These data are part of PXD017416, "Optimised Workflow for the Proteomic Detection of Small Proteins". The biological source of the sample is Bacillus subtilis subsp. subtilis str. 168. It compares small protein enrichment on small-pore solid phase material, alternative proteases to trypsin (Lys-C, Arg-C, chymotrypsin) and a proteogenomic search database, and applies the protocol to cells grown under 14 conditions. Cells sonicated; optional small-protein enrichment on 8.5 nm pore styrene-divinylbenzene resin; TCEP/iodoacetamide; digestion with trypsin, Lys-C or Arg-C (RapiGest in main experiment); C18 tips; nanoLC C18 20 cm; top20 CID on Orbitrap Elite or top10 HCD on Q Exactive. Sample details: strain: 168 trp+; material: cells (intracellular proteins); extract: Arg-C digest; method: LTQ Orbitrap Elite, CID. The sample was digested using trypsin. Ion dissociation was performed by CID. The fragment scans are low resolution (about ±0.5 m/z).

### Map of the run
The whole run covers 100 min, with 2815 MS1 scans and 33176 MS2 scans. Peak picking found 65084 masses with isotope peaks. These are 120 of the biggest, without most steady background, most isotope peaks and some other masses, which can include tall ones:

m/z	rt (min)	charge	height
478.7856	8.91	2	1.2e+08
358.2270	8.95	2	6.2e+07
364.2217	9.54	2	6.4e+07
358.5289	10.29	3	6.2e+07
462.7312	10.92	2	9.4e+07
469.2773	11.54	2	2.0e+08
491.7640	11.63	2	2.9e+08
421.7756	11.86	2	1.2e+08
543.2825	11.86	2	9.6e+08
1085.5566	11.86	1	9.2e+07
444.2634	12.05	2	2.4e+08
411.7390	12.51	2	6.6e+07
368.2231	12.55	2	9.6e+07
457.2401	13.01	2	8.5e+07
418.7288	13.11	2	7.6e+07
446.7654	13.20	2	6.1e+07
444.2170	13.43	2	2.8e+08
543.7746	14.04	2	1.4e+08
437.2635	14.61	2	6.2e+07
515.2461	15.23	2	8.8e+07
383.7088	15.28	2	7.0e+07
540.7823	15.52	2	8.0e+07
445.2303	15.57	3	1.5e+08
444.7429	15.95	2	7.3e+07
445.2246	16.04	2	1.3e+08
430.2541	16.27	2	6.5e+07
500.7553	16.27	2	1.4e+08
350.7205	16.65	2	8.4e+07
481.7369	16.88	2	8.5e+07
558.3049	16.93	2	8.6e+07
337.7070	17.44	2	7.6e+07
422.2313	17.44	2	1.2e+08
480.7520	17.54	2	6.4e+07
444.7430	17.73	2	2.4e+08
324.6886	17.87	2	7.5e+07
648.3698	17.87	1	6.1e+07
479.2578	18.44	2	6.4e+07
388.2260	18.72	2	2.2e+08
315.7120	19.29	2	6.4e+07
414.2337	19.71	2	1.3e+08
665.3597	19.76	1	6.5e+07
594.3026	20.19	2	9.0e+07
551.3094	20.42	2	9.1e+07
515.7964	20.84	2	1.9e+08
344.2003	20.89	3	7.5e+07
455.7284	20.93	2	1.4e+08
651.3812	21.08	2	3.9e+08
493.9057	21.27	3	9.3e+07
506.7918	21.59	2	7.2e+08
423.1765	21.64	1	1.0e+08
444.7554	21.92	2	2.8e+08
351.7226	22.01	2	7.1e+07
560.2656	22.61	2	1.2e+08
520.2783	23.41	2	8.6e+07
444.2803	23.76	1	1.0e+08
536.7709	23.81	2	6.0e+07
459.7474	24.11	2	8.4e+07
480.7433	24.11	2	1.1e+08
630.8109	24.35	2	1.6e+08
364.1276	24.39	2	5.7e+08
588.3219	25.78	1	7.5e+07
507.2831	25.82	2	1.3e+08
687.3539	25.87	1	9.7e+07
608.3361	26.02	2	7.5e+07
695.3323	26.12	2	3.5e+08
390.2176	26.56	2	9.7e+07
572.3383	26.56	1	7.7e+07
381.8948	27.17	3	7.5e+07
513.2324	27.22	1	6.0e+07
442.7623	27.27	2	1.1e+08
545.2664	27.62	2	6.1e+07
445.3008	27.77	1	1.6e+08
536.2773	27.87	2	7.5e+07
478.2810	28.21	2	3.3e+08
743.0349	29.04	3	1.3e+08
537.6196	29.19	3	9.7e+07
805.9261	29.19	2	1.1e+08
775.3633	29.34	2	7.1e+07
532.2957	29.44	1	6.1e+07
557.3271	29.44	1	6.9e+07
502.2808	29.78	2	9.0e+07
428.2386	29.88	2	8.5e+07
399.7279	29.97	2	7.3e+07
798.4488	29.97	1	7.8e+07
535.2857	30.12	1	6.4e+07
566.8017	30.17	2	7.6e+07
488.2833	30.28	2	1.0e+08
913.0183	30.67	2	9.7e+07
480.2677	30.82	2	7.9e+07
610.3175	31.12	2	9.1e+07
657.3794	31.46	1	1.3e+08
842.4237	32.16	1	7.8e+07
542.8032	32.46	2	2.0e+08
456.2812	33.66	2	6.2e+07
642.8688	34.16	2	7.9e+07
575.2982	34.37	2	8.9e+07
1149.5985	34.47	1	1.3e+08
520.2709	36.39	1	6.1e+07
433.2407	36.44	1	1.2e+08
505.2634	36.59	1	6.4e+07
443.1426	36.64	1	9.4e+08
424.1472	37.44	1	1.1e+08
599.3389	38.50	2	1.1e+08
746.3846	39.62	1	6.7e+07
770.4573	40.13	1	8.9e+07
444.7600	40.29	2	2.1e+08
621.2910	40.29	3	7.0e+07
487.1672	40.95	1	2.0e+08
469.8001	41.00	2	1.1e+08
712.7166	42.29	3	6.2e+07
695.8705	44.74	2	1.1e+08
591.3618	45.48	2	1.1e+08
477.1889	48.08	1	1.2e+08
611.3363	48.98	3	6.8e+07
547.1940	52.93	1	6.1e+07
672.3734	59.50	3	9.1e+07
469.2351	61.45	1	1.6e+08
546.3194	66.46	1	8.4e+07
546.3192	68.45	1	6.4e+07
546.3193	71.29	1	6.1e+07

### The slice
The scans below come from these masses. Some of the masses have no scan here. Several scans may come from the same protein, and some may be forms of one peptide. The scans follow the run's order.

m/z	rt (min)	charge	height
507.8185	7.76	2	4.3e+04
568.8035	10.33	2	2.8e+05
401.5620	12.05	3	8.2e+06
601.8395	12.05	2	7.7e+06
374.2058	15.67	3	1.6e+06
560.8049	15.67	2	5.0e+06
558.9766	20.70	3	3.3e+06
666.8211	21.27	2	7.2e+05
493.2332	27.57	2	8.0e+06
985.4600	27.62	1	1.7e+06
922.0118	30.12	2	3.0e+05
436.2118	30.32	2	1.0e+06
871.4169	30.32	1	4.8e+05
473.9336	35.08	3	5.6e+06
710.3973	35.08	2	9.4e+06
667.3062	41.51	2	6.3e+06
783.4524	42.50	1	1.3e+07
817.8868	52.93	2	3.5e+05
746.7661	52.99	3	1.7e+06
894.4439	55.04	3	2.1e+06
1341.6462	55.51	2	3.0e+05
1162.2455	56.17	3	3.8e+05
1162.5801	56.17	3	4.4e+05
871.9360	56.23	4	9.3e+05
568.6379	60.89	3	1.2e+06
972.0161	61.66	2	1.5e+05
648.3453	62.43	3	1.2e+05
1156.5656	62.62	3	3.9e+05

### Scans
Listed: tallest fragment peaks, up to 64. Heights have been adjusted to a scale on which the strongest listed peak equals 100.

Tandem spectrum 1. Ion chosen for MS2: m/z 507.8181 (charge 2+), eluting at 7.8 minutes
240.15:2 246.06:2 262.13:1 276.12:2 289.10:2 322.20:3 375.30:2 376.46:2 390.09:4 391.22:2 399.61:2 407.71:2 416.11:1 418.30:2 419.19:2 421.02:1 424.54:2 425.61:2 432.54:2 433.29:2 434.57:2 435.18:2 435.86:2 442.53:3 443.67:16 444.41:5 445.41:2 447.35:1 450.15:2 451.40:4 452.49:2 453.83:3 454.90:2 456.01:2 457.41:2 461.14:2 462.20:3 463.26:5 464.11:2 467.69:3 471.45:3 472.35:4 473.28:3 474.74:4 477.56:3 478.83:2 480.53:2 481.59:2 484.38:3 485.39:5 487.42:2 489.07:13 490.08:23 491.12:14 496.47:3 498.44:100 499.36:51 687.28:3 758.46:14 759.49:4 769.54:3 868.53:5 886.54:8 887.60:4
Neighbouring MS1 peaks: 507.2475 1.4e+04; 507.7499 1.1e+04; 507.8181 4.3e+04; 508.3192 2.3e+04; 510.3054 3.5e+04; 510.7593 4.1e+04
Candidate peptides:
- KKAAEQLVK | 0.75
What each peak is: 487.42 y4; 687.28 y6; 758.46 y7; 886.54 y8; 443.67 y8²⁺; 769.54 b7; 498.44 precursor-H2O²⁺; 759.49 y7 isotope; 887.60 y8 isotope

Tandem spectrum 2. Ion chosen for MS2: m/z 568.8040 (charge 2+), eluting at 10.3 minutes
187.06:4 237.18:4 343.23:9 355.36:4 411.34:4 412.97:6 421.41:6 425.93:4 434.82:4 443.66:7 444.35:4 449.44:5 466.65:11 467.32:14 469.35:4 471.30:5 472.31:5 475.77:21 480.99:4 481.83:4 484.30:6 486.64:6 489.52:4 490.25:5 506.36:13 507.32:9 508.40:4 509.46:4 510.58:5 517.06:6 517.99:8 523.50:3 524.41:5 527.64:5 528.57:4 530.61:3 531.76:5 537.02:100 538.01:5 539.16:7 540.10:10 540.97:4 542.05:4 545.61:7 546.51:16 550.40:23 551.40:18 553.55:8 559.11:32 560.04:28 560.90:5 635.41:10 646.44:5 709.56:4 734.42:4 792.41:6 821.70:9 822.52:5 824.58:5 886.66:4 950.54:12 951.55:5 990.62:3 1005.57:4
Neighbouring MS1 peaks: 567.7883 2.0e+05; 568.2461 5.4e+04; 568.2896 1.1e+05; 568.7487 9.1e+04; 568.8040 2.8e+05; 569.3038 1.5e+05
Candidate peptides:
- SVESVKNVM(ox)K | 0.99
What each peak is: 635.41 y5; 734.42 y6; 821.70 y7; 950.54 y8; 475.77 y8²⁺; 187.06 b2; 990.62 b9; 490.25 y4-NH3; 484.30 b5-H2O; 822.52 y7 isotope; 951.55 y8 isotope

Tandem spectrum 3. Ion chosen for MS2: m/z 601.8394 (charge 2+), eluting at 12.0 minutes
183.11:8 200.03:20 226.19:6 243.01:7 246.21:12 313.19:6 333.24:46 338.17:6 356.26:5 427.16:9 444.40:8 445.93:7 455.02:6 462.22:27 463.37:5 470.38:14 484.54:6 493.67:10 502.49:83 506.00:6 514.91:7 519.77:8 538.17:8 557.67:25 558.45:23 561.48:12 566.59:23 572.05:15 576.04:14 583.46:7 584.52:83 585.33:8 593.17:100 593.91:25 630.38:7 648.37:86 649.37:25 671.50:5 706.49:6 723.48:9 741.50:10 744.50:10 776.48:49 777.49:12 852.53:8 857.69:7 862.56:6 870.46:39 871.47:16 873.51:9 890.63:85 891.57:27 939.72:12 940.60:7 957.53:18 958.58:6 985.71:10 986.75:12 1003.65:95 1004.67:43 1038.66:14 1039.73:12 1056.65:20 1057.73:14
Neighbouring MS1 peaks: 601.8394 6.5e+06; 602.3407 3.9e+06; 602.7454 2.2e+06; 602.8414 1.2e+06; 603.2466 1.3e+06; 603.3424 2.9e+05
Candidate peptides:
- AQLNKSVESVK | 0.99
What each peak is: 246.21 y2; 333.24 y3; 462.22 y4; 561.48 y5; 648.37 y6; 776.48 y7; 890.63 y8; 445.93 y8²⁺; 1003.65 y9; 502.49 y9²⁺; 566.59 y10²⁺; 200.03 b2; 313.19 b3; 427.16 b4; 741.50 b7; 870.46 b8; 957.53 b9; 1056.65 b10; 630.38 y6-H2O; 873.51 y8-NH3; 183.11 b2-NH3; 723.48 b7-H2O; 852.53 b8-H2O; 1038.66 b10-H2O; 593.17 precursor-H2O²⁺; 463.37 y4 isotope; 649.37 y6 isotope; 777.49 y7 isotope; 871.47 b8 isotope; 891.57 y8 isotope; 958.58 b9 isotope; 1004.67 y9 isotope; 1057.73 b10 isotope

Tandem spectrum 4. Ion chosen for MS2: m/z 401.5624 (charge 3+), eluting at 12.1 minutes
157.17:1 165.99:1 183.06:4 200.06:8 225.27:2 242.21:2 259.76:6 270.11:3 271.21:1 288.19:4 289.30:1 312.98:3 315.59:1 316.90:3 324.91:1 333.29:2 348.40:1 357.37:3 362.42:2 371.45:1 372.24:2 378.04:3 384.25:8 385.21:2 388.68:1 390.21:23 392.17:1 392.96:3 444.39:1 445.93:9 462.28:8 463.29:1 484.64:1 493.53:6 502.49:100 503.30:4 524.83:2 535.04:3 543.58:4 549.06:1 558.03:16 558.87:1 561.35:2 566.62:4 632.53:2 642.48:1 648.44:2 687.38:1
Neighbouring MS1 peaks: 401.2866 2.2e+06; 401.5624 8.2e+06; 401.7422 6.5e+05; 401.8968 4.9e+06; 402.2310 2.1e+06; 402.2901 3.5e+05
Same neutral mass as scan 3, at another charge and at about the same time. Recurring here: scan 3's b2, y4, y8²⁺, y9²⁺ and y10²⁺.
Candidate peptides:
- AQLNKSVESVK | 0.99
What each peak is: 462.28 y4; 445.93 y8²⁺; 502.49 y9²⁺; 566.62 y10²⁺; 378.04 y10³⁺; 200.06 b2; 183.06 b2-NH3; 463.29 y4 isotope

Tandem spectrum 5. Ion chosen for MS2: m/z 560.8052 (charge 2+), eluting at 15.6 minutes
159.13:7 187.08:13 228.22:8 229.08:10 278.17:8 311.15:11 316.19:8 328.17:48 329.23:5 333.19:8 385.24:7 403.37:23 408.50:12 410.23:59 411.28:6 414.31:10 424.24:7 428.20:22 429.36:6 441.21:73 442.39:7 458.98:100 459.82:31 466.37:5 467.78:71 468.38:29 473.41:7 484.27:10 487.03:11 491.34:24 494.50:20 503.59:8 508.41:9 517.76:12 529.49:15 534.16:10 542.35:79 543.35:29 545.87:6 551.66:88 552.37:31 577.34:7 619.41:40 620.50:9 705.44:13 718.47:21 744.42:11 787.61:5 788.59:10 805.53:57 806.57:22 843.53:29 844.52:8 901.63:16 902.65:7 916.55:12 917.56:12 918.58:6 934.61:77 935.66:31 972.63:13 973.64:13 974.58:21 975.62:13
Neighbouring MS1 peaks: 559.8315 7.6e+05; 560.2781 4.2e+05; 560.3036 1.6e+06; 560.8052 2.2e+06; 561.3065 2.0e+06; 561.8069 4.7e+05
Against scan 2, the neutral mass is about 16.00 Da lighter. Shared peaks include scan 2's b2. Moved by the same mass: scan 2's b9 to 974.58, y5 to 619.41, y6 to 718.47, y7 to 805.53, y8 to 934.61.
Candidate peptides:
- SVESVKNVMK | 0.99
What each peak is: 278.17 y2; 491.34 y4; 619.41 y5; 718.47 y6; 805.53 y7; 934.61 y8; 467.78 y8²⁺; 187.08 b2; 316.19 b3; 744.42 b7; 843.53 b8; 974.58 b9; 473.41 y4-H2O; 787.61 y7-H2O; 916.55 y8-H2O; 917.56 y8-NH3; 385.24 b4-H2O; 484.27 b5-H2O; 159.13 a2; 403.37 b4 or y7²⁺; 551.66 precursor-H2O²⁺; 620.50 y5 isotope; 806.57 y7 isotope; 844.52 b8 isotope; 918.58 y8-NH3 isotope; 935.66 y8 isotope; 975.62 b9 isotope

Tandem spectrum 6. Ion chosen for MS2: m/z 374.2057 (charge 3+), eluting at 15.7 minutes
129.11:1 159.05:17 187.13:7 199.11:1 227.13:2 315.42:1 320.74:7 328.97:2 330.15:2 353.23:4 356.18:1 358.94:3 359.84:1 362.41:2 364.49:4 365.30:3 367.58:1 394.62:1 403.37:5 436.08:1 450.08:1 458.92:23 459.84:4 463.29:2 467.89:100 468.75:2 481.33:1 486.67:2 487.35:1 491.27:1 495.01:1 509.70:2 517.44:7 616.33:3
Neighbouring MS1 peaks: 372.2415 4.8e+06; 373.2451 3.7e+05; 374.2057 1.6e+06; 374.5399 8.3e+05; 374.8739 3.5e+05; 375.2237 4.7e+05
Candidate peptides:
- SVESVKNVMK | 0.98
What each peak is: 467.89 y8²⁺; 517.44 y9²⁺; 187.13 b2; 458.92 y8-H2O²⁺; 159.05 a2

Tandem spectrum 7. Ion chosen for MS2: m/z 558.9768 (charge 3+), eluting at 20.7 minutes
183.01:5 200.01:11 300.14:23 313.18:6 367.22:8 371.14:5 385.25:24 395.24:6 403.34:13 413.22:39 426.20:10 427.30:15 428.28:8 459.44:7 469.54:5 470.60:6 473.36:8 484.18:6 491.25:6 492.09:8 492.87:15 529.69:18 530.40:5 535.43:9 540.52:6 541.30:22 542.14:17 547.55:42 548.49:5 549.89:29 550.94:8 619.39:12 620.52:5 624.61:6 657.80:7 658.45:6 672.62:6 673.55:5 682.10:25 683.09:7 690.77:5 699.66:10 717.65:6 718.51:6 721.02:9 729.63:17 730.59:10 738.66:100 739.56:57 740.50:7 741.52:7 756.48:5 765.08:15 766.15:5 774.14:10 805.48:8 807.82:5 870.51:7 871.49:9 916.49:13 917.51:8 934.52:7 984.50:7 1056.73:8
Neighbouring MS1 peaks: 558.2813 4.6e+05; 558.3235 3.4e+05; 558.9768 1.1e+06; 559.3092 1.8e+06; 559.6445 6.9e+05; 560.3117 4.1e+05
Compared with scan 4, this peptide measures about 472.24 Da heavier. Recurring here: scan 4's b2. Shifted by that mass, divided by the ion's charge: scan 4's y4 to 934.52 (y8 here), y8²⁺ to 682.10 (y12²⁺ here), y9²⁺ to 738.66 (y13²⁺ here), y10³⁺ to 535.43 (y14³⁺ here).
Candidate peptides:
- AQLNKSVESVKNVMK | 0.99
What each peak is: 491.25 y4; 619.39 y5; 718.51 y6; 805.48 y7; 403.34 y7²⁺; 934.52 y8; 682.10 y12²⁺; 738.66 y13²⁺; 492.87 y13³⁺; 535.43 y14³⁺; 200.01 b2; 313.18 b3; 427.30 b4; 371.14 b7²⁺; 870.51 b8; 1056.73 b10; 699.66 b13²⁺; 765.08 b14²⁺; 473.36 y4-H2O; 916.49 y8-H2O; 729.63 y13-H2O²⁺; 183.01 b2-NH3; 620.52 y5 isotope; 917.51 y8-H2O isotope

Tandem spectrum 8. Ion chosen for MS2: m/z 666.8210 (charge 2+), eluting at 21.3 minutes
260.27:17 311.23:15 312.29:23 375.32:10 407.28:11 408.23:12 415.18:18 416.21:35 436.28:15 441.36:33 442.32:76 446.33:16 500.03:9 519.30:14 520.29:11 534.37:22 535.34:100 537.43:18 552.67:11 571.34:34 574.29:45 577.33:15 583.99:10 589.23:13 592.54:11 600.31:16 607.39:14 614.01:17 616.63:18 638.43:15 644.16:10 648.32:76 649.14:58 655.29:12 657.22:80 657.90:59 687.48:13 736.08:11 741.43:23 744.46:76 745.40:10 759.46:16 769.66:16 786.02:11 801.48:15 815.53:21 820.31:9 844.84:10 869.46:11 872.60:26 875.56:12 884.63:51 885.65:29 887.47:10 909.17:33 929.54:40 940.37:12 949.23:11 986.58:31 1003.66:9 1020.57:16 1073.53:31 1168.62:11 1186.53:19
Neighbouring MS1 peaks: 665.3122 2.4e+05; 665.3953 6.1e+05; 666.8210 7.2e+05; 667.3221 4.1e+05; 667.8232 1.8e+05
Candidate peptides:
- GSDSGGGAGIQADIK | 0.99
What each peak is: 260.27 y2; 375.32 y3; 446.33 y4; 574.29 y5; 687.48 y6; 744.46 y7; 815.53 y8; 408.23 y8²⁺; 872.60 y9; 929.54 y10; 986.58 y11; 1073.53 y12; 537.43 y12²⁺; 638.43 y14²⁺; 589.23 b8; 759.46 b10; 887.47 b11; 1186.53 b14; 741.43 b10-H2O; 869.46 b11-H2O; 940.37 b12-H2O; 1168.62 b14-H2O; 657.90 precursor-H2O²⁺; 745.40 y7 isotope

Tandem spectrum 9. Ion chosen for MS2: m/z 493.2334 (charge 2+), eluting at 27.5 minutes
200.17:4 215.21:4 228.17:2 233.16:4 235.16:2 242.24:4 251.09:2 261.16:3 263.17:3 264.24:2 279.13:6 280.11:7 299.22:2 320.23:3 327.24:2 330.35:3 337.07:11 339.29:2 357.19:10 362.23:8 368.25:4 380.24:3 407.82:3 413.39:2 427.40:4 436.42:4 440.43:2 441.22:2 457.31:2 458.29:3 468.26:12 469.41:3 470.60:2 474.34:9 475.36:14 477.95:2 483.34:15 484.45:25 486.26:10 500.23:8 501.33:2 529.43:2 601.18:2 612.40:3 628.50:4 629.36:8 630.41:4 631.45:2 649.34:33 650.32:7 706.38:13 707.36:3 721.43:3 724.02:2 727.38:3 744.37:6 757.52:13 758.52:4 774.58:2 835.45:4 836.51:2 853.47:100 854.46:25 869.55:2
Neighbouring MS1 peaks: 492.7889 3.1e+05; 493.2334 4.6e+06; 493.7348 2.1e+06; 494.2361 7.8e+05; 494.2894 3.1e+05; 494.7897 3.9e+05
Candidate peptides:
- KIDEYGFN | 0.99
What each peak is: 280.11 y2; 337.07 y3; 500.23 y4; 629.36 y5; 744.37 y6; 242.24 b2; 357.19 b3; 486.26 b4; 649.34 b5; 706.38 b6; 853.47 b7; 263.17 y2-NH3; 320.23 y3-NH3; 727.38 y6-NH3; 468.26 b4-H2O; 835.45 b7-H2O; 458.29 a4; 484.45 precursor-H2O²⁺; 469.41 b4-H2O isotope; 501.33 y4 isotope; 630.41 y5 isotope; 650.32 b5 isotope; 707.36 b6 isotope; 854.46 b7 isotope

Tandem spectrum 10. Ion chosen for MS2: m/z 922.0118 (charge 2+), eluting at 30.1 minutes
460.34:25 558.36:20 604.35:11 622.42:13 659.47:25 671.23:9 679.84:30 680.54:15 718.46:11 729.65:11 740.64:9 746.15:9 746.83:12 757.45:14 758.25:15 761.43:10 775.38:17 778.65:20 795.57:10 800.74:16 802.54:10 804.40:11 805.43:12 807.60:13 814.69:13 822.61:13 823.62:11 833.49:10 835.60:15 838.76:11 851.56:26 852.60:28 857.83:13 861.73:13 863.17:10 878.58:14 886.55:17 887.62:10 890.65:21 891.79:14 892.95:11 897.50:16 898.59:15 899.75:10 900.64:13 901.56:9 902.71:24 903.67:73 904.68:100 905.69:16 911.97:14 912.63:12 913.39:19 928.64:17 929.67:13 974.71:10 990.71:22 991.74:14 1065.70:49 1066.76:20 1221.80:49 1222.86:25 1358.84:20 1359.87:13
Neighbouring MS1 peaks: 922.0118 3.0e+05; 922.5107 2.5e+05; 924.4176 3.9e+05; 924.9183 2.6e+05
Candidate peptides:
- NTLGVHGVHPLTVETLR | 0.99
What each peak is: 718.46 y6; 928.64 y8; 1065.70 y9; 1221.80 y11; 1358.84 y12; 729.65 y13²⁺; 758.25 y14²⁺; 622.42 b6; 604.35 b6-H2O; 761.43 b8-NH3; 897.50 b9-H2O; 778.65 b8 or b15²⁺; 913.39 precursor-H2O²⁺; 929.67 y8 isotope; 1066.76 y9 isotope; 1222.86 y11 isotope; 1359.87 y12 isotope

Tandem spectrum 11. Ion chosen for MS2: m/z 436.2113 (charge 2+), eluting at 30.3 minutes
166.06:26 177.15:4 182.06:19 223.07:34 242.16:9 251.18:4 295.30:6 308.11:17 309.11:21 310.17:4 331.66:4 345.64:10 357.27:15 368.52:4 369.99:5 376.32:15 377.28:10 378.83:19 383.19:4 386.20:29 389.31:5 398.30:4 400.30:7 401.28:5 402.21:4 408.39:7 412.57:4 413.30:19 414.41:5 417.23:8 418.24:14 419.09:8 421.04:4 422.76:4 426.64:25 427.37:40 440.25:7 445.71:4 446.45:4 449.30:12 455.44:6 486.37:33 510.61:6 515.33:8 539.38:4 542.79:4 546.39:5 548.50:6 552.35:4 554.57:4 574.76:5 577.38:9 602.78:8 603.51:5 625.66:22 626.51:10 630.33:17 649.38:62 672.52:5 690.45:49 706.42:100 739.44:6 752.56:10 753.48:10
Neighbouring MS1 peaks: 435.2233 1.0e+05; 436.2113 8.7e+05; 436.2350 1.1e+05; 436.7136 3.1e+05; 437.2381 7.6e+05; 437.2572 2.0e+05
Against scan 9, the neutral mass is about 114.04 Da lighter. Recurring here: scan 9's b2, b3, b4, b5 and b6. Shifted by that mass: scan 9's y2 to 166.06 (y1 here), y3 to 223.07 (y2 here), y4 to 386.20 (y3 here), y5 to 515.33 (y4 here), y6 to 630.33 (y5 here).
Candidate peptides:
- KIDEYGF | 0.95
What each peak is: 166.06 y1; 223.07 y2; 386.20 y3; 515.33 y4; 630.33 y5; 242.16 b2; 357.27 b3; 486.37 b4; 649.38 b5; 706.42 b6; 427.37 precursor-H2O²⁺

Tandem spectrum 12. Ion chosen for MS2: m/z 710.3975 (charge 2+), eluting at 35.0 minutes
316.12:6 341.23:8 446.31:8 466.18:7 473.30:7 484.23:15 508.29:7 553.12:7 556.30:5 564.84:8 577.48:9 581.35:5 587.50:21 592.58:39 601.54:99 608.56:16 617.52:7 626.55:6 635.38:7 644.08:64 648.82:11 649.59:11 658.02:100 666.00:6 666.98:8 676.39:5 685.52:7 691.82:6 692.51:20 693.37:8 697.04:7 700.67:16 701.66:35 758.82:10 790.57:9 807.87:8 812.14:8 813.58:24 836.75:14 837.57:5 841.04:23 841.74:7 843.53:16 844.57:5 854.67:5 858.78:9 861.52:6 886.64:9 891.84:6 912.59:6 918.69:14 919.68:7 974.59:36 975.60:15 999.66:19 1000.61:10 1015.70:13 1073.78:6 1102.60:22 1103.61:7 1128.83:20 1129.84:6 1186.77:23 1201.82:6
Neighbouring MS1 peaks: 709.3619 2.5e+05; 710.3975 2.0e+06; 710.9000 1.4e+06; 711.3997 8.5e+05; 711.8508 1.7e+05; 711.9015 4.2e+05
Relative to scan 5, this peptide measures about 299.18 Da heavier. Recurring here: scan 5's b3, b8 and b9. Moved by the same mass, divided by the ion's charge: scan 5's y2 to 577.48 (y5 here), y4 to 790.57 (y7 here), y5 to 918.69 (y8 here), y8²⁺ to 617.52 (y11²⁺ here).
Candidate peptides:
- SVESVKNVMKVLS | 0.99
What each peak is: 446.31 y4; 577.48 y5; 676.39 y6; 790.57 y7; 918.69 y8; 553.12 y10²⁺; 617.52 y11²⁺; 666.98 y12²⁺; 316.12 b3; 843.53 b8; 974.59 b9; 1102.60 b10; 1201.82 b11; 601.54 b11²⁺; 999.66 y9-H2O; 608.56 y11-H2O²⁺; 484.23 b5-H2O; 592.58 b11-H2O²⁺; 658.02 b12²⁺ or y12-H2O²⁺; 701.66 precursor-H2O²⁺; 844.57 b8 isotope; 919.68 y8 isotope; 975.60 b9 isotope; 1000.61 y9-H2O isotope; 1103.61 b10 isotope

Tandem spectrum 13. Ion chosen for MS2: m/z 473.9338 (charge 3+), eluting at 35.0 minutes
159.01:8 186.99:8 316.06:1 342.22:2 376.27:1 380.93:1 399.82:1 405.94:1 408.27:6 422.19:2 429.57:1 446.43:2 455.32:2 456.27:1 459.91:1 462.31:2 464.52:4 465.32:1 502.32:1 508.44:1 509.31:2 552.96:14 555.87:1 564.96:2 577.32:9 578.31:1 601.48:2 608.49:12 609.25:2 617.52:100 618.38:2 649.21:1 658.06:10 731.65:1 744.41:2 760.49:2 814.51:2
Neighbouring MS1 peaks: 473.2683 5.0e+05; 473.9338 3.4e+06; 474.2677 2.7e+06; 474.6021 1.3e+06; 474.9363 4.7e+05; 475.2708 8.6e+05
The same neutral mass as scan 12, in a different charge state and at about the same time. The peaks in common include that scan's y4, y5, y10²⁺ and y11²⁺.
Candidate peptides:
- SVESVKNVMKVLS | 0.99
What each peak is: 446.43 y4; 577.32 y5; 552.96 y10²⁺; 617.52 y11²⁺; 186.99 b2; 422.19 b8²⁺; 608.49 y11-H2O²⁺; 159.01 a2 or b3²⁺; 658.06 b12²⁺ or y12-H2O²⁺; 578.31 y5 isotope

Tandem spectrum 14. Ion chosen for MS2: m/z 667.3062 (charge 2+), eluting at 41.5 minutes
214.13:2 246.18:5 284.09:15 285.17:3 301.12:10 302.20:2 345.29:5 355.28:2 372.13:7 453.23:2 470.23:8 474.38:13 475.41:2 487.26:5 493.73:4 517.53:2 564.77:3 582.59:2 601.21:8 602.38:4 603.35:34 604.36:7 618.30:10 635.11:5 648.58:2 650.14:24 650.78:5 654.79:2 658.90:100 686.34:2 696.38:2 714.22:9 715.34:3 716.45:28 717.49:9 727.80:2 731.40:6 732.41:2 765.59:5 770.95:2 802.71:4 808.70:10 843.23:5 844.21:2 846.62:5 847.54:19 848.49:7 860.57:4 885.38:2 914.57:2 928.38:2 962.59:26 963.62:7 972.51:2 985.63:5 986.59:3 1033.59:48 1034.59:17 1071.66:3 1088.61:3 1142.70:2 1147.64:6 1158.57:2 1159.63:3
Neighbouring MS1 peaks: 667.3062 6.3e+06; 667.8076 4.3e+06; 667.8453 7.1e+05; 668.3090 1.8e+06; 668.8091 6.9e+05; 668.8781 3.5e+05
Candidate peptides:
- WNADMIEEVAR | 0.90
What each peak is: 246.18 y2; 345.29 y3; 474.38 y4; 603.35 y5; 716.45 y6; 847.54 y7; 962.59 y8; 1033.59 y9; 1147.64 y10; 301.12 b2; 372.13 b3; 487.26 b4; 618.30 b5; 731.40 b6; 860.57 b7; 1088.61 b9; 1159.63 b10; 284.09 b2-NH3; 355.28 b3-NH3; 470.23 b4-NH3; 601.21 b5-NH3; 714.22 b6-NH3; 1071.66 b9-NH3; 1142.70 b10-NH3; 475.41 y4 isotope; 604.36 y5 isotope; 715.34 b6-NH3 isotope; 717.49 y6 isotope; 732.41 b6 isotope; 848.49 y7 isotope; 963.62 y8 isotope; 1034.59 y9 isotope

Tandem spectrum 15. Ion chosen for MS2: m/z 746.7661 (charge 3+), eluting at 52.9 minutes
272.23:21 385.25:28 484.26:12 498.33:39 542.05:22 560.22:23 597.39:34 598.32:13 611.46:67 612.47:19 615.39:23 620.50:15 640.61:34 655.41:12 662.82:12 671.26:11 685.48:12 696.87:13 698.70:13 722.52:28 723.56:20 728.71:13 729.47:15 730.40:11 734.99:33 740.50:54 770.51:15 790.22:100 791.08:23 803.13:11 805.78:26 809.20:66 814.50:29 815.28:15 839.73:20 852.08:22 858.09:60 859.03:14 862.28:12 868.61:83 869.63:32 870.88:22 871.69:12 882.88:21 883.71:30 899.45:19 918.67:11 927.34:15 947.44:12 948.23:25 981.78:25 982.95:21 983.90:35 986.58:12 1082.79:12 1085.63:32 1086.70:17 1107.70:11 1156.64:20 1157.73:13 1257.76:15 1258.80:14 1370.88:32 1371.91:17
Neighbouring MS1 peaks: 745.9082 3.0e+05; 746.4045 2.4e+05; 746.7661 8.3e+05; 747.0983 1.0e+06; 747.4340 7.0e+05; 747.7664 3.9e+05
Candidate peptides:
- GGASLLRDESVATLKELLIPR | 0.99
What each peak is: 272.23 y2; 385.25 y3; 498.33 y4; 611.46 y5; 740.50 y6; 868.61 y7; 981.78 y8; 1082.79 y9; 542.05 y9²⁺; 734.99 y13²⁺; 655.41 b7; 770.51 b8; 899.45 b9; 986.58 b10; 1085.63 b11; 1156.64 b12; 1257.76 b13; 1370.88 b14; 814.50 b16²⁺; 722.52 y6-H2O; 620.50 b13-H2O²⁺; 927.34 y16²⁺ or b18²⁺; 983.90 y17²⁺ or b19²⁺; 612.47 y5 isotope; 869.63 y7 isotope; 1086.70 b11 isotope; 1157.73 b12 isotope; 1258.80 b13 isotope; 1371.91 b14 isotope

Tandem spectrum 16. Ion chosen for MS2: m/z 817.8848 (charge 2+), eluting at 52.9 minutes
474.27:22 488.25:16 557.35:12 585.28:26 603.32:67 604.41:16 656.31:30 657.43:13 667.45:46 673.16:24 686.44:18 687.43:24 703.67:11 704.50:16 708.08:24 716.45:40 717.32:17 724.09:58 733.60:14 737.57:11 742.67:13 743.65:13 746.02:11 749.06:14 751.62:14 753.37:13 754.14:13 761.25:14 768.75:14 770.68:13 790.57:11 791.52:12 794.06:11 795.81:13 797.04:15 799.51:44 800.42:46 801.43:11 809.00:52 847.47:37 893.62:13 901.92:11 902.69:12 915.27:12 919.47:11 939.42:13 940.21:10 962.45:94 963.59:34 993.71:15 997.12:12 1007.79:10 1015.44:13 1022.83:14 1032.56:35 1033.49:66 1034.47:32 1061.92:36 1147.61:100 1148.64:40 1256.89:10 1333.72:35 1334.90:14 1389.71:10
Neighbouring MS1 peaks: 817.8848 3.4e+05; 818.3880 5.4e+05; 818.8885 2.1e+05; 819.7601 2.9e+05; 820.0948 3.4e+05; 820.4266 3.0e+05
Against scan 14, the neutral mass is about 301.16 Da heavier. The peaks in common include that scan's y4, y5, y6, y7, y8, y9 and y10. Moved by the same mass: scan 14's b5 to 919.47 (b8 here), b6 to 1032.56 (b9 here), b9 to 1389.71 (b12 here).
Candidate peptides:
- GMLWNADMIEEVAR | 0.99
What each peak is: 474.27 y4; 603.32 y5; 716.45 y6; 847.47 y7; 962.45 y8; 1033.49 y9; 1147.61 y10; 1333.72 y11; 667.45 y11²⁺; 724.09 y12²⁺; 488.25 b4; 919.47 b8; 1032.56 b9; 1389.71 b12; 656.31 b6-NH3; 1015.44 b9-NH3; 585.28 b5-NH3 or y5-H2O; 809.00 precursor-H2O²⁺; 604.41 y5 isotope; 657.43 b6-NH3 isotope; 717.32 y6 isotope; 963.59 y8 isotope; 1034.47 y9 isotope; 1148.64 y10 isotope; 1334.90 y11 isotope

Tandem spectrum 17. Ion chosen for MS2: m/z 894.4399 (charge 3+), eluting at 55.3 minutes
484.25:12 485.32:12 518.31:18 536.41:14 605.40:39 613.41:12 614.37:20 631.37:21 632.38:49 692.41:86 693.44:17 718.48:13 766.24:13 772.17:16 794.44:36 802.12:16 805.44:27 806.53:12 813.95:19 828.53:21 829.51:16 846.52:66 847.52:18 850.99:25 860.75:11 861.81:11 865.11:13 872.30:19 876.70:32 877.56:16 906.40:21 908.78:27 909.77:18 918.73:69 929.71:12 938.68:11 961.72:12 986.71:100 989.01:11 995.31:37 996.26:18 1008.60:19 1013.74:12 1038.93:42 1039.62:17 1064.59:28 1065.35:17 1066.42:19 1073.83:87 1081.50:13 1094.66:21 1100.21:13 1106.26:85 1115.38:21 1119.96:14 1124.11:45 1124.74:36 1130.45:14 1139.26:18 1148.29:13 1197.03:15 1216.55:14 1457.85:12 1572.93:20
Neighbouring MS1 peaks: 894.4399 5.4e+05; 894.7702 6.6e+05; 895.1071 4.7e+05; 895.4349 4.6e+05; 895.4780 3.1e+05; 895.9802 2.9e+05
Candidate peptides:
- SYAITPNVPEAETLTGMTISSLDDR | 0.90
What each peak is: 518.31 y4; 605.40 y5; 692.41 y6; 805.44 y7; 906.40 y8; 1094.66 y10; 918.73 y17²⁺; 1073.83 y20²⁺; 1124.11 y21²⁺; 536.41 b5; 846.52 b8; 794.44 b15²⁺; 995.31 b19²⁺; 1038.93 b20²⁺; 1139.26 b22²⁺; 1064.59 y20-H2O²⁺; 828.53 b8-H2O; 813.95 b16-H2O²⁺; 986.71 b19-H2O²⁺; 693.44 y6 isotope; 806.53 y7 isotope; 847.52 b8 isotope

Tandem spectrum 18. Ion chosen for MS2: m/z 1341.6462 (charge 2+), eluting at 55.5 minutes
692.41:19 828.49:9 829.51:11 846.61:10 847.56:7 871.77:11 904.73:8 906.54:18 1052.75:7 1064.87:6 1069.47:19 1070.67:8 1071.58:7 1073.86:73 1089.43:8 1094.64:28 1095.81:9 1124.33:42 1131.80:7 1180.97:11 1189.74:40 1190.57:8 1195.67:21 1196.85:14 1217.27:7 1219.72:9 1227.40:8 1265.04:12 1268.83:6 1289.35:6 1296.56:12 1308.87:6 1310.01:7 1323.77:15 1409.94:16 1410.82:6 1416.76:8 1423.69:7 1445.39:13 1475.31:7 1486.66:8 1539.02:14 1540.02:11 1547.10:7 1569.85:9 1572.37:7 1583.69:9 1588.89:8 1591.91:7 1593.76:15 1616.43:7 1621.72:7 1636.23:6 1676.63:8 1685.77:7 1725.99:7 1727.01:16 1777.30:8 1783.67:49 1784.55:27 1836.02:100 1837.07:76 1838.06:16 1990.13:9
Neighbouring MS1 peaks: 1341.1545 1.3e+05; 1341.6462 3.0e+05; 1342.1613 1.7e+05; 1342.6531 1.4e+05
Candidate peptides:
- SYAITPNVPEAETLTGMTISSLDDR via the M+1 peak | 0.90
What each peak is: 692.41 y6; 906.54 y8; 1094.64 y10; 1195.67 y11; 1308.87 y12; 1409.94 y13; 1539.02 y14; 1836.02 y17; 1073.86 y20²⁺; 1124.33 y21²⁺; 1180.97 y22²⁺; 846.61 b8; 1990.13 b19; 1591.91 y15-H2O; 828.49 b8-H2O; 829.51 b8-NH3; 1569.85 b15-H2O; 847.56 b8 isotope; 1095.81 y10 isotope; 1196.85 y11 isotope; 1410.82 y13 isotope; 1540.02 y14 isotope; 1837.07 y17 isotope

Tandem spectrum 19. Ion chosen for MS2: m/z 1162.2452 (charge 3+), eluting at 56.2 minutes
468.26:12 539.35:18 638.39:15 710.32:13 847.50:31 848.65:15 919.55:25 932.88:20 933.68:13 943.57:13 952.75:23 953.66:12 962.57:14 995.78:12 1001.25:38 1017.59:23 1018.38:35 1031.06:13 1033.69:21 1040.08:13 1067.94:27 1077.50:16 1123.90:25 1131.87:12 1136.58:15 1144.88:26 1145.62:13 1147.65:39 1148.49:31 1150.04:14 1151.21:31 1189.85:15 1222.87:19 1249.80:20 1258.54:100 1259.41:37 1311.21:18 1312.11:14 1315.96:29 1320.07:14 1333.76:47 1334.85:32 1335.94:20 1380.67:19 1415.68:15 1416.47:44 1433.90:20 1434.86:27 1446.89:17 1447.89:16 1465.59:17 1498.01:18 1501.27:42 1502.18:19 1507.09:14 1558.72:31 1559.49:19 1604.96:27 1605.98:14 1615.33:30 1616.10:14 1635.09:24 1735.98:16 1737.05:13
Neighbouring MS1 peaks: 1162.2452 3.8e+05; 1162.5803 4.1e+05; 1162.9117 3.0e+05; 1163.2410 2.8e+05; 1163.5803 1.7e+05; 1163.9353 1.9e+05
Compared with scan 16, this peptide measures about 1849.96 Da heavier. The peaks in common include scan 16's y7, y8, y9, y10 and y11.
Candidate peptides:
- QQIDAVAEDLRPDAVKTGMLWNADMIEEVAR | 0.99
What each peak is: 847.50 y7; 962.57 y8; 1033.69 y9; 1147.65 y10; 1333.76 y11; 1446.89 y12; 1635.09 y14; 1735.98 y15; 932.88 y16²⁺; 1017.59 y18²⁺; 1123.90 y20²⁺; 1258.54 y22²⁺; 1315.96 y23²⁺; 1380.67 y24²⁺; 1415.68 y25²⁺; 1465.59 y26²⁺; 1001.25 y27³⁺; 1558.72 y28²⁺; 1320.07 b24²⁺; 468.26 b4-NH3; 539.35 b5-NH3; 638.39 b6-NH3; 1433.90 b13-H2O; 1434.86 b13-NH3; 848.65 y7 isotope; 1148.49 y10 isotope; 1334.85 y11 isotope; 1447.89 y12 isotope; 1737.05 y15 isotope

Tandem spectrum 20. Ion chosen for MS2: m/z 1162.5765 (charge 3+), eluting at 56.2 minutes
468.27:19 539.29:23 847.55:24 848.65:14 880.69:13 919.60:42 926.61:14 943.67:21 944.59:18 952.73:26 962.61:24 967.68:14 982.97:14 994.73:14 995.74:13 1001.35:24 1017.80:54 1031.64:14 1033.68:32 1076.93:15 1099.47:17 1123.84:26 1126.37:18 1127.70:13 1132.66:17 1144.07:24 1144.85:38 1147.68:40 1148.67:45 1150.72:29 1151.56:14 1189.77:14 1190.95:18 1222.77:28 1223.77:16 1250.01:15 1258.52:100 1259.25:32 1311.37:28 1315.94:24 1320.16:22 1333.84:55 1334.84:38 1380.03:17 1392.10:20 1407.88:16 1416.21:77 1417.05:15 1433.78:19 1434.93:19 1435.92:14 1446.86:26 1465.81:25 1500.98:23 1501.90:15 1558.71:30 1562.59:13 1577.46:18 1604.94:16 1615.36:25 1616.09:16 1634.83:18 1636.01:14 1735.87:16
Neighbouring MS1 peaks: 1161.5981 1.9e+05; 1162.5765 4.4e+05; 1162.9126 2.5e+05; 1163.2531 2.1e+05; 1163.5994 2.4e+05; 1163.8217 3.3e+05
Candidate peptides:
- QQIDAVAEDLR(cit)PDAVKTGMLWNADMIEEVAR | 0.35
- QQIDAVAEDLRPDAVKTGMLWN(deam)ADMIEEVAR | 0.15
Too few site-determining ions to place the modification firmly.
What each peak is (first sequence): 847.55 y7; 962.61 y8; 1033.68 y9; 1147.68 y10; 1333.84 y11; 1446.86 y12; 1634.83 y14; 1735.87 y15; 1017.80 y18²⁺; 1123.84 y20²⁺; 1258.52 y22²⁺; 1416.21 y25²⁺; 1465.81 y26²⁺; 1001.35 y27³⁺; 1558.71 y28²⁺; 1615.36 y29²⁺; 926.61 b17²⁺; 1320.16 b24²⁺; 468.27 b4-NH3; 539.29 b5-NH3; 1222.77 b11-H2O; 1604.94 b15-H2O; 1311.37 b24-H2O²⁺; 1562.59 b28-H2O²⁺; 848.65 y7 isotope; 1223.77 b11-H2O isotope; 1334.84 y11 isotope; 1636.01 y14 isotope

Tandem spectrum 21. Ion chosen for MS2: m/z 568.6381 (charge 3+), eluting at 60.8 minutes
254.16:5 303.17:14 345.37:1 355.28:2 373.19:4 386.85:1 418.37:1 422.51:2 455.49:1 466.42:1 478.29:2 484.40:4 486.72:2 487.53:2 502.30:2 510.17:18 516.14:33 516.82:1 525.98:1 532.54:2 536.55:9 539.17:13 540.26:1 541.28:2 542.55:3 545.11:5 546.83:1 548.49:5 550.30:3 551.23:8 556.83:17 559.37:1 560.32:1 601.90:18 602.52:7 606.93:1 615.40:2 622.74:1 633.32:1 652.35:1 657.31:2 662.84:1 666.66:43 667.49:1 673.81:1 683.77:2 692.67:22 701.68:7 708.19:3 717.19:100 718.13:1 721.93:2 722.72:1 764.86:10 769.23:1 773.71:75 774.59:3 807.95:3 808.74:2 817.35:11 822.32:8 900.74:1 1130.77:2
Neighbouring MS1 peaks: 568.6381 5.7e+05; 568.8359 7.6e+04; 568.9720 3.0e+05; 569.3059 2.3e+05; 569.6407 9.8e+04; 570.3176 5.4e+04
Candidate peptides:
- ASLTEMVEAILKDQR | 0.99
What each peak is: 303.17 y2; 486.72 y8²⁺; 536.55 y9²⁺; 601.90 y10²⁺; 666.66 y11²⁺; 717.19 y12²⁺; 773.71 y13²⁺; 516.14 y13³⁺; 817.35 y14²⁺; 545.11 y14³⁺; 373.19 b4; 502.30 b5; 701.68 b13²⁺; 510.17 y13-H2O³⁺; 807.95 y14-H2O²⁺; 539.17 y14-H2O³⁺; 254.16 b3-H2O

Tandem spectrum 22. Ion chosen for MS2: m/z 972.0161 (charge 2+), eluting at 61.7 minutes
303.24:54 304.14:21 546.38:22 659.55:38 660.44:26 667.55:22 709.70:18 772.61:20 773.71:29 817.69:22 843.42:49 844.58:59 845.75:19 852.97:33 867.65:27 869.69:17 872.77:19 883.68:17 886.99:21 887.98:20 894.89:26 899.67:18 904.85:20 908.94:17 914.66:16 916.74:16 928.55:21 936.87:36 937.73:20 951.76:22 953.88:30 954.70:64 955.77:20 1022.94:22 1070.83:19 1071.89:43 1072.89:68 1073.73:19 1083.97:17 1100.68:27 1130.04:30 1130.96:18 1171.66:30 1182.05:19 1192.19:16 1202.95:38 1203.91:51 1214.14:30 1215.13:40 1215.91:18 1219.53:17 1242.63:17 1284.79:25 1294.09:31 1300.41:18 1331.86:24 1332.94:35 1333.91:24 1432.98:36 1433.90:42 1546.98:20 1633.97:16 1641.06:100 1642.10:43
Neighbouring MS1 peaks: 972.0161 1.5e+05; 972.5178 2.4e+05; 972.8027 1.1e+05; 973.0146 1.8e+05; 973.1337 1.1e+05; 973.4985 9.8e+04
Relative to scan 21, this peptide measures about 239.13 Da heavier. Shared peaks include that scan's y2 and y13²⁺. Shifted by that mass, divided by the ion's charge: scan 21's y14²⁺ to 936.87 (y17²⁺ here).
Candidate peptides:
- APAASLTEMVEAILKDQR | 0.99
What each peak is: 303.24 y2; 546.38 y4; 659.55 y5; 772.61 y6; 843.42 y7; 1071.89 y9; 1202.95 y10; 1331.86 y11; 1432.98 y12; 773.71 y13²⁺; 936.87 y17²⁺; 872.77 b9; 1100.68 b11; 1171.66 b12; 1284.79 b13; 1641.06 b16; 1642.10 b16 isotope

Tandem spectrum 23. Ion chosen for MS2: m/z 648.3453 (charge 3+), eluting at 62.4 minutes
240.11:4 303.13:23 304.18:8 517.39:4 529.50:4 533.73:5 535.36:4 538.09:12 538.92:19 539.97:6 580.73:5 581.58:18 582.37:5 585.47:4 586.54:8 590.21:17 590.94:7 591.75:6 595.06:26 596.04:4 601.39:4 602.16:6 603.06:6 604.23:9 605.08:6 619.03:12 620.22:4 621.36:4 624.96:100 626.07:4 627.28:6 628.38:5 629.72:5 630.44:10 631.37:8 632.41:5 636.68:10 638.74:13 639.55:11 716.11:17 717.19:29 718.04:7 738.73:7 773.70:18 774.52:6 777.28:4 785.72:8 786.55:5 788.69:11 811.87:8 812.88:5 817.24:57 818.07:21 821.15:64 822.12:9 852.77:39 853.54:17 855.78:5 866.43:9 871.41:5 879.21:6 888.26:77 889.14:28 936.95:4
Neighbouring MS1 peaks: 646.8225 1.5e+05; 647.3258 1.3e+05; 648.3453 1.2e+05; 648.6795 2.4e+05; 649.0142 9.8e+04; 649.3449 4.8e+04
Compared with scan 21, this peptide measures about 239.12 Da heavier. The peaks in common include scan 21's y2, y12²⁺, y13²⁺ and y14²⁺. Shifted by that mass, divided by the ion's charge: scan 21's b13²⁺ to 821.15 (b16²⁺ here), y14³⁺ to 624.96 (y17³⁺ here).
Candidate peptides:
- APAASLTEMVEAILKDQR | 0.80
What each peak is: 303.13 y2; 717.19 y12²⁺; 773.70 y13²⁺; 817.24 y14²⁺; 852.77 y15²⁺; 888.26 y16²⁺; 624.96 y17³⁺; 240.11 b3; 821.15 b16²⁺; 586.54 b12²⁺ or y16-H2O³⁺

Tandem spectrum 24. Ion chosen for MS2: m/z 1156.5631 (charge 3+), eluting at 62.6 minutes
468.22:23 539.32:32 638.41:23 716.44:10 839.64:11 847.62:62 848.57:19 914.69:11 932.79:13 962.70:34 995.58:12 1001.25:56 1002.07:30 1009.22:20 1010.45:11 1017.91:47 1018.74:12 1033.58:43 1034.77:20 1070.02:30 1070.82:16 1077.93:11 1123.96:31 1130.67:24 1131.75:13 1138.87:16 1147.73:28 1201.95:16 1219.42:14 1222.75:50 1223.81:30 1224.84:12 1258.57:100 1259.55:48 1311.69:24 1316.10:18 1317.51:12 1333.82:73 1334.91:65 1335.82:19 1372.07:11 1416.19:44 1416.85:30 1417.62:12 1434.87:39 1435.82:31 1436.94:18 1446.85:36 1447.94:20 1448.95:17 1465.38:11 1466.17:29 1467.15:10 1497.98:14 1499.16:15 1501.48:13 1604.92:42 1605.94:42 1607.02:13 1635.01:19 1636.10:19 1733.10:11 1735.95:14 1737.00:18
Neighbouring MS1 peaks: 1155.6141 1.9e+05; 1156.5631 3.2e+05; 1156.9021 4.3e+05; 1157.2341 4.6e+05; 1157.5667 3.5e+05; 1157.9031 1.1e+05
Compared with scan 19, this peptide measures about 17.05 Da lighter. Recurring here: scan 19's y15, y16²⁺, y18²⁺, y20²⁺, y22²⁺, y23²⁺, y26²⁺ and y27³⁺.
Candidate peptides:
- (pyro)-QQIDAVAEDLRPDAVKTGMLWNADMIEEVAR | 0.99
What each peak is: 716.44 y6; 847.62 y7; 962.70 y8; 1033.58 y9; 1147.73 y10; 1333.82 y11; 1446.85 y12; 1635.01 y14; 1735.95 y15; 932.79 y16²⁺; 1017.91 y18²⁺; 1123.96 y20²⁺; 1201.95 y21²⁺; 1258.57 y22²⁺; 1316.10 y23²⁺; 1416.19 y25²⁺; 1465.38 y26²⁺; 1001.25 y27³⁺; 468.22 b4; 539.32 b5; 638.41 b6; 1222.75 b11; 1434.87 b13; 1604.92 b15; 1733.10 b16; 1497.98 b27²⁺; 1130.67 y10-NH3; 1416.85 b13-H2O; 848.57 y7 isotope; 1034.77 y9 isotope; 1131.75 y10-NH3 isotope; 1223.81 b11 isotope; 1334.91 y11 isotope; 1435.82 b13 isotope; 1447.94 y12 isotope; 1605.94 b15 isotope; 1636.10 y14 isotope; 1737.00 y15 isotope

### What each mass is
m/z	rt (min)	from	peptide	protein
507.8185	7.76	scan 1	KKAAEQLVK (uncertain)	thiD, if the peptide is right
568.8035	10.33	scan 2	SVESVKNVM(ox)K	mdh
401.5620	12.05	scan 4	AQLNKSVESVK	mdh
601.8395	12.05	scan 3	AQLNKSVESVK	mdh
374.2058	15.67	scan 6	SVESVKNVMK	mdh
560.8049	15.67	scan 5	SVESVKNVMK	mdh
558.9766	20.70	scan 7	AQLNKSVESVKNVMK	mdh
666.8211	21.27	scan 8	GSDSGGGAGIQADIK	thiD
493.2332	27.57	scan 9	KIDEYGFN	thiD
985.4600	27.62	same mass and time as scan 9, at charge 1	KIDEYGFN	thiD
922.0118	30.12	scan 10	NTLGVHGVHPLTVETLR	thiD
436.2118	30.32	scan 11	KIDEYGF	thiD
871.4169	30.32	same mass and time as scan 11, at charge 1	KIDEYGF	thiD
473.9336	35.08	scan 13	SVESVKNVMKVLS	mdh
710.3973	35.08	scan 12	SVESVKNVMKVLS	mdh
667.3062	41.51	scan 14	WNADMIEEVAR	thiD
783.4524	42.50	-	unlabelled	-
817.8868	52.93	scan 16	GMLWNADMIEEVAR	thiD
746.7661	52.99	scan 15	GGASLLRDESVATLKELLIPR	thiD
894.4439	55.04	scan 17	SYAITPNVPEAETLTGMTISSLDDR	thiD
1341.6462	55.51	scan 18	SYAITPNVPEAETLTGMTISSLDDR via the M+1 peak	thiD
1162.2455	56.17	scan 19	QQIDAVAEDLRPDAVKTGMLWNADMIEEVAR	thiD
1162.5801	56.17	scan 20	QQIDAVAEDLR(cit)PDAVKTGMLWNADMIEEVAR (only a guess)	thiD, if the peptide is right
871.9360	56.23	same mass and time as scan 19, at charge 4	QQIDAVAEDLRPDAVKTGMLWNADMIEEVAR	thiD
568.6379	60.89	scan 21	ASLTEMVEAILKDQR	mdh
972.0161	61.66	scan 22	APAASLTEMVEAILKDQR	mdh
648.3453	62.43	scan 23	APAASLTEMVEAILKDQR (uncertain)	mdh, if the peptide is right
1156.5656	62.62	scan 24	(pyro)-QQIDAVAEDLRPDAVKTGMLWNADMIEEVAR	thiD

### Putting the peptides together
- Scans 2, 3, 4, 5, 6, 7, 12, 13, 21 and 22: 6 peptides of Malate dehydrogenase (mdh, P49814). These scans cover residues 233-250 and 295-312 of its 312 residues. Scan 23 may belong here too.
- Scans 8, 9, 10, 11, 14, 15, 16, 17, 18, 19 and 24: 9 peptides of Hydroxymethylpyrimidine/phosphomethylpyrimidine kinase (thiD, O31620). These scans cover residues 11-25, 45-100 and 112-157 of its 271 residues. Scans 1 and 20 may belong here too.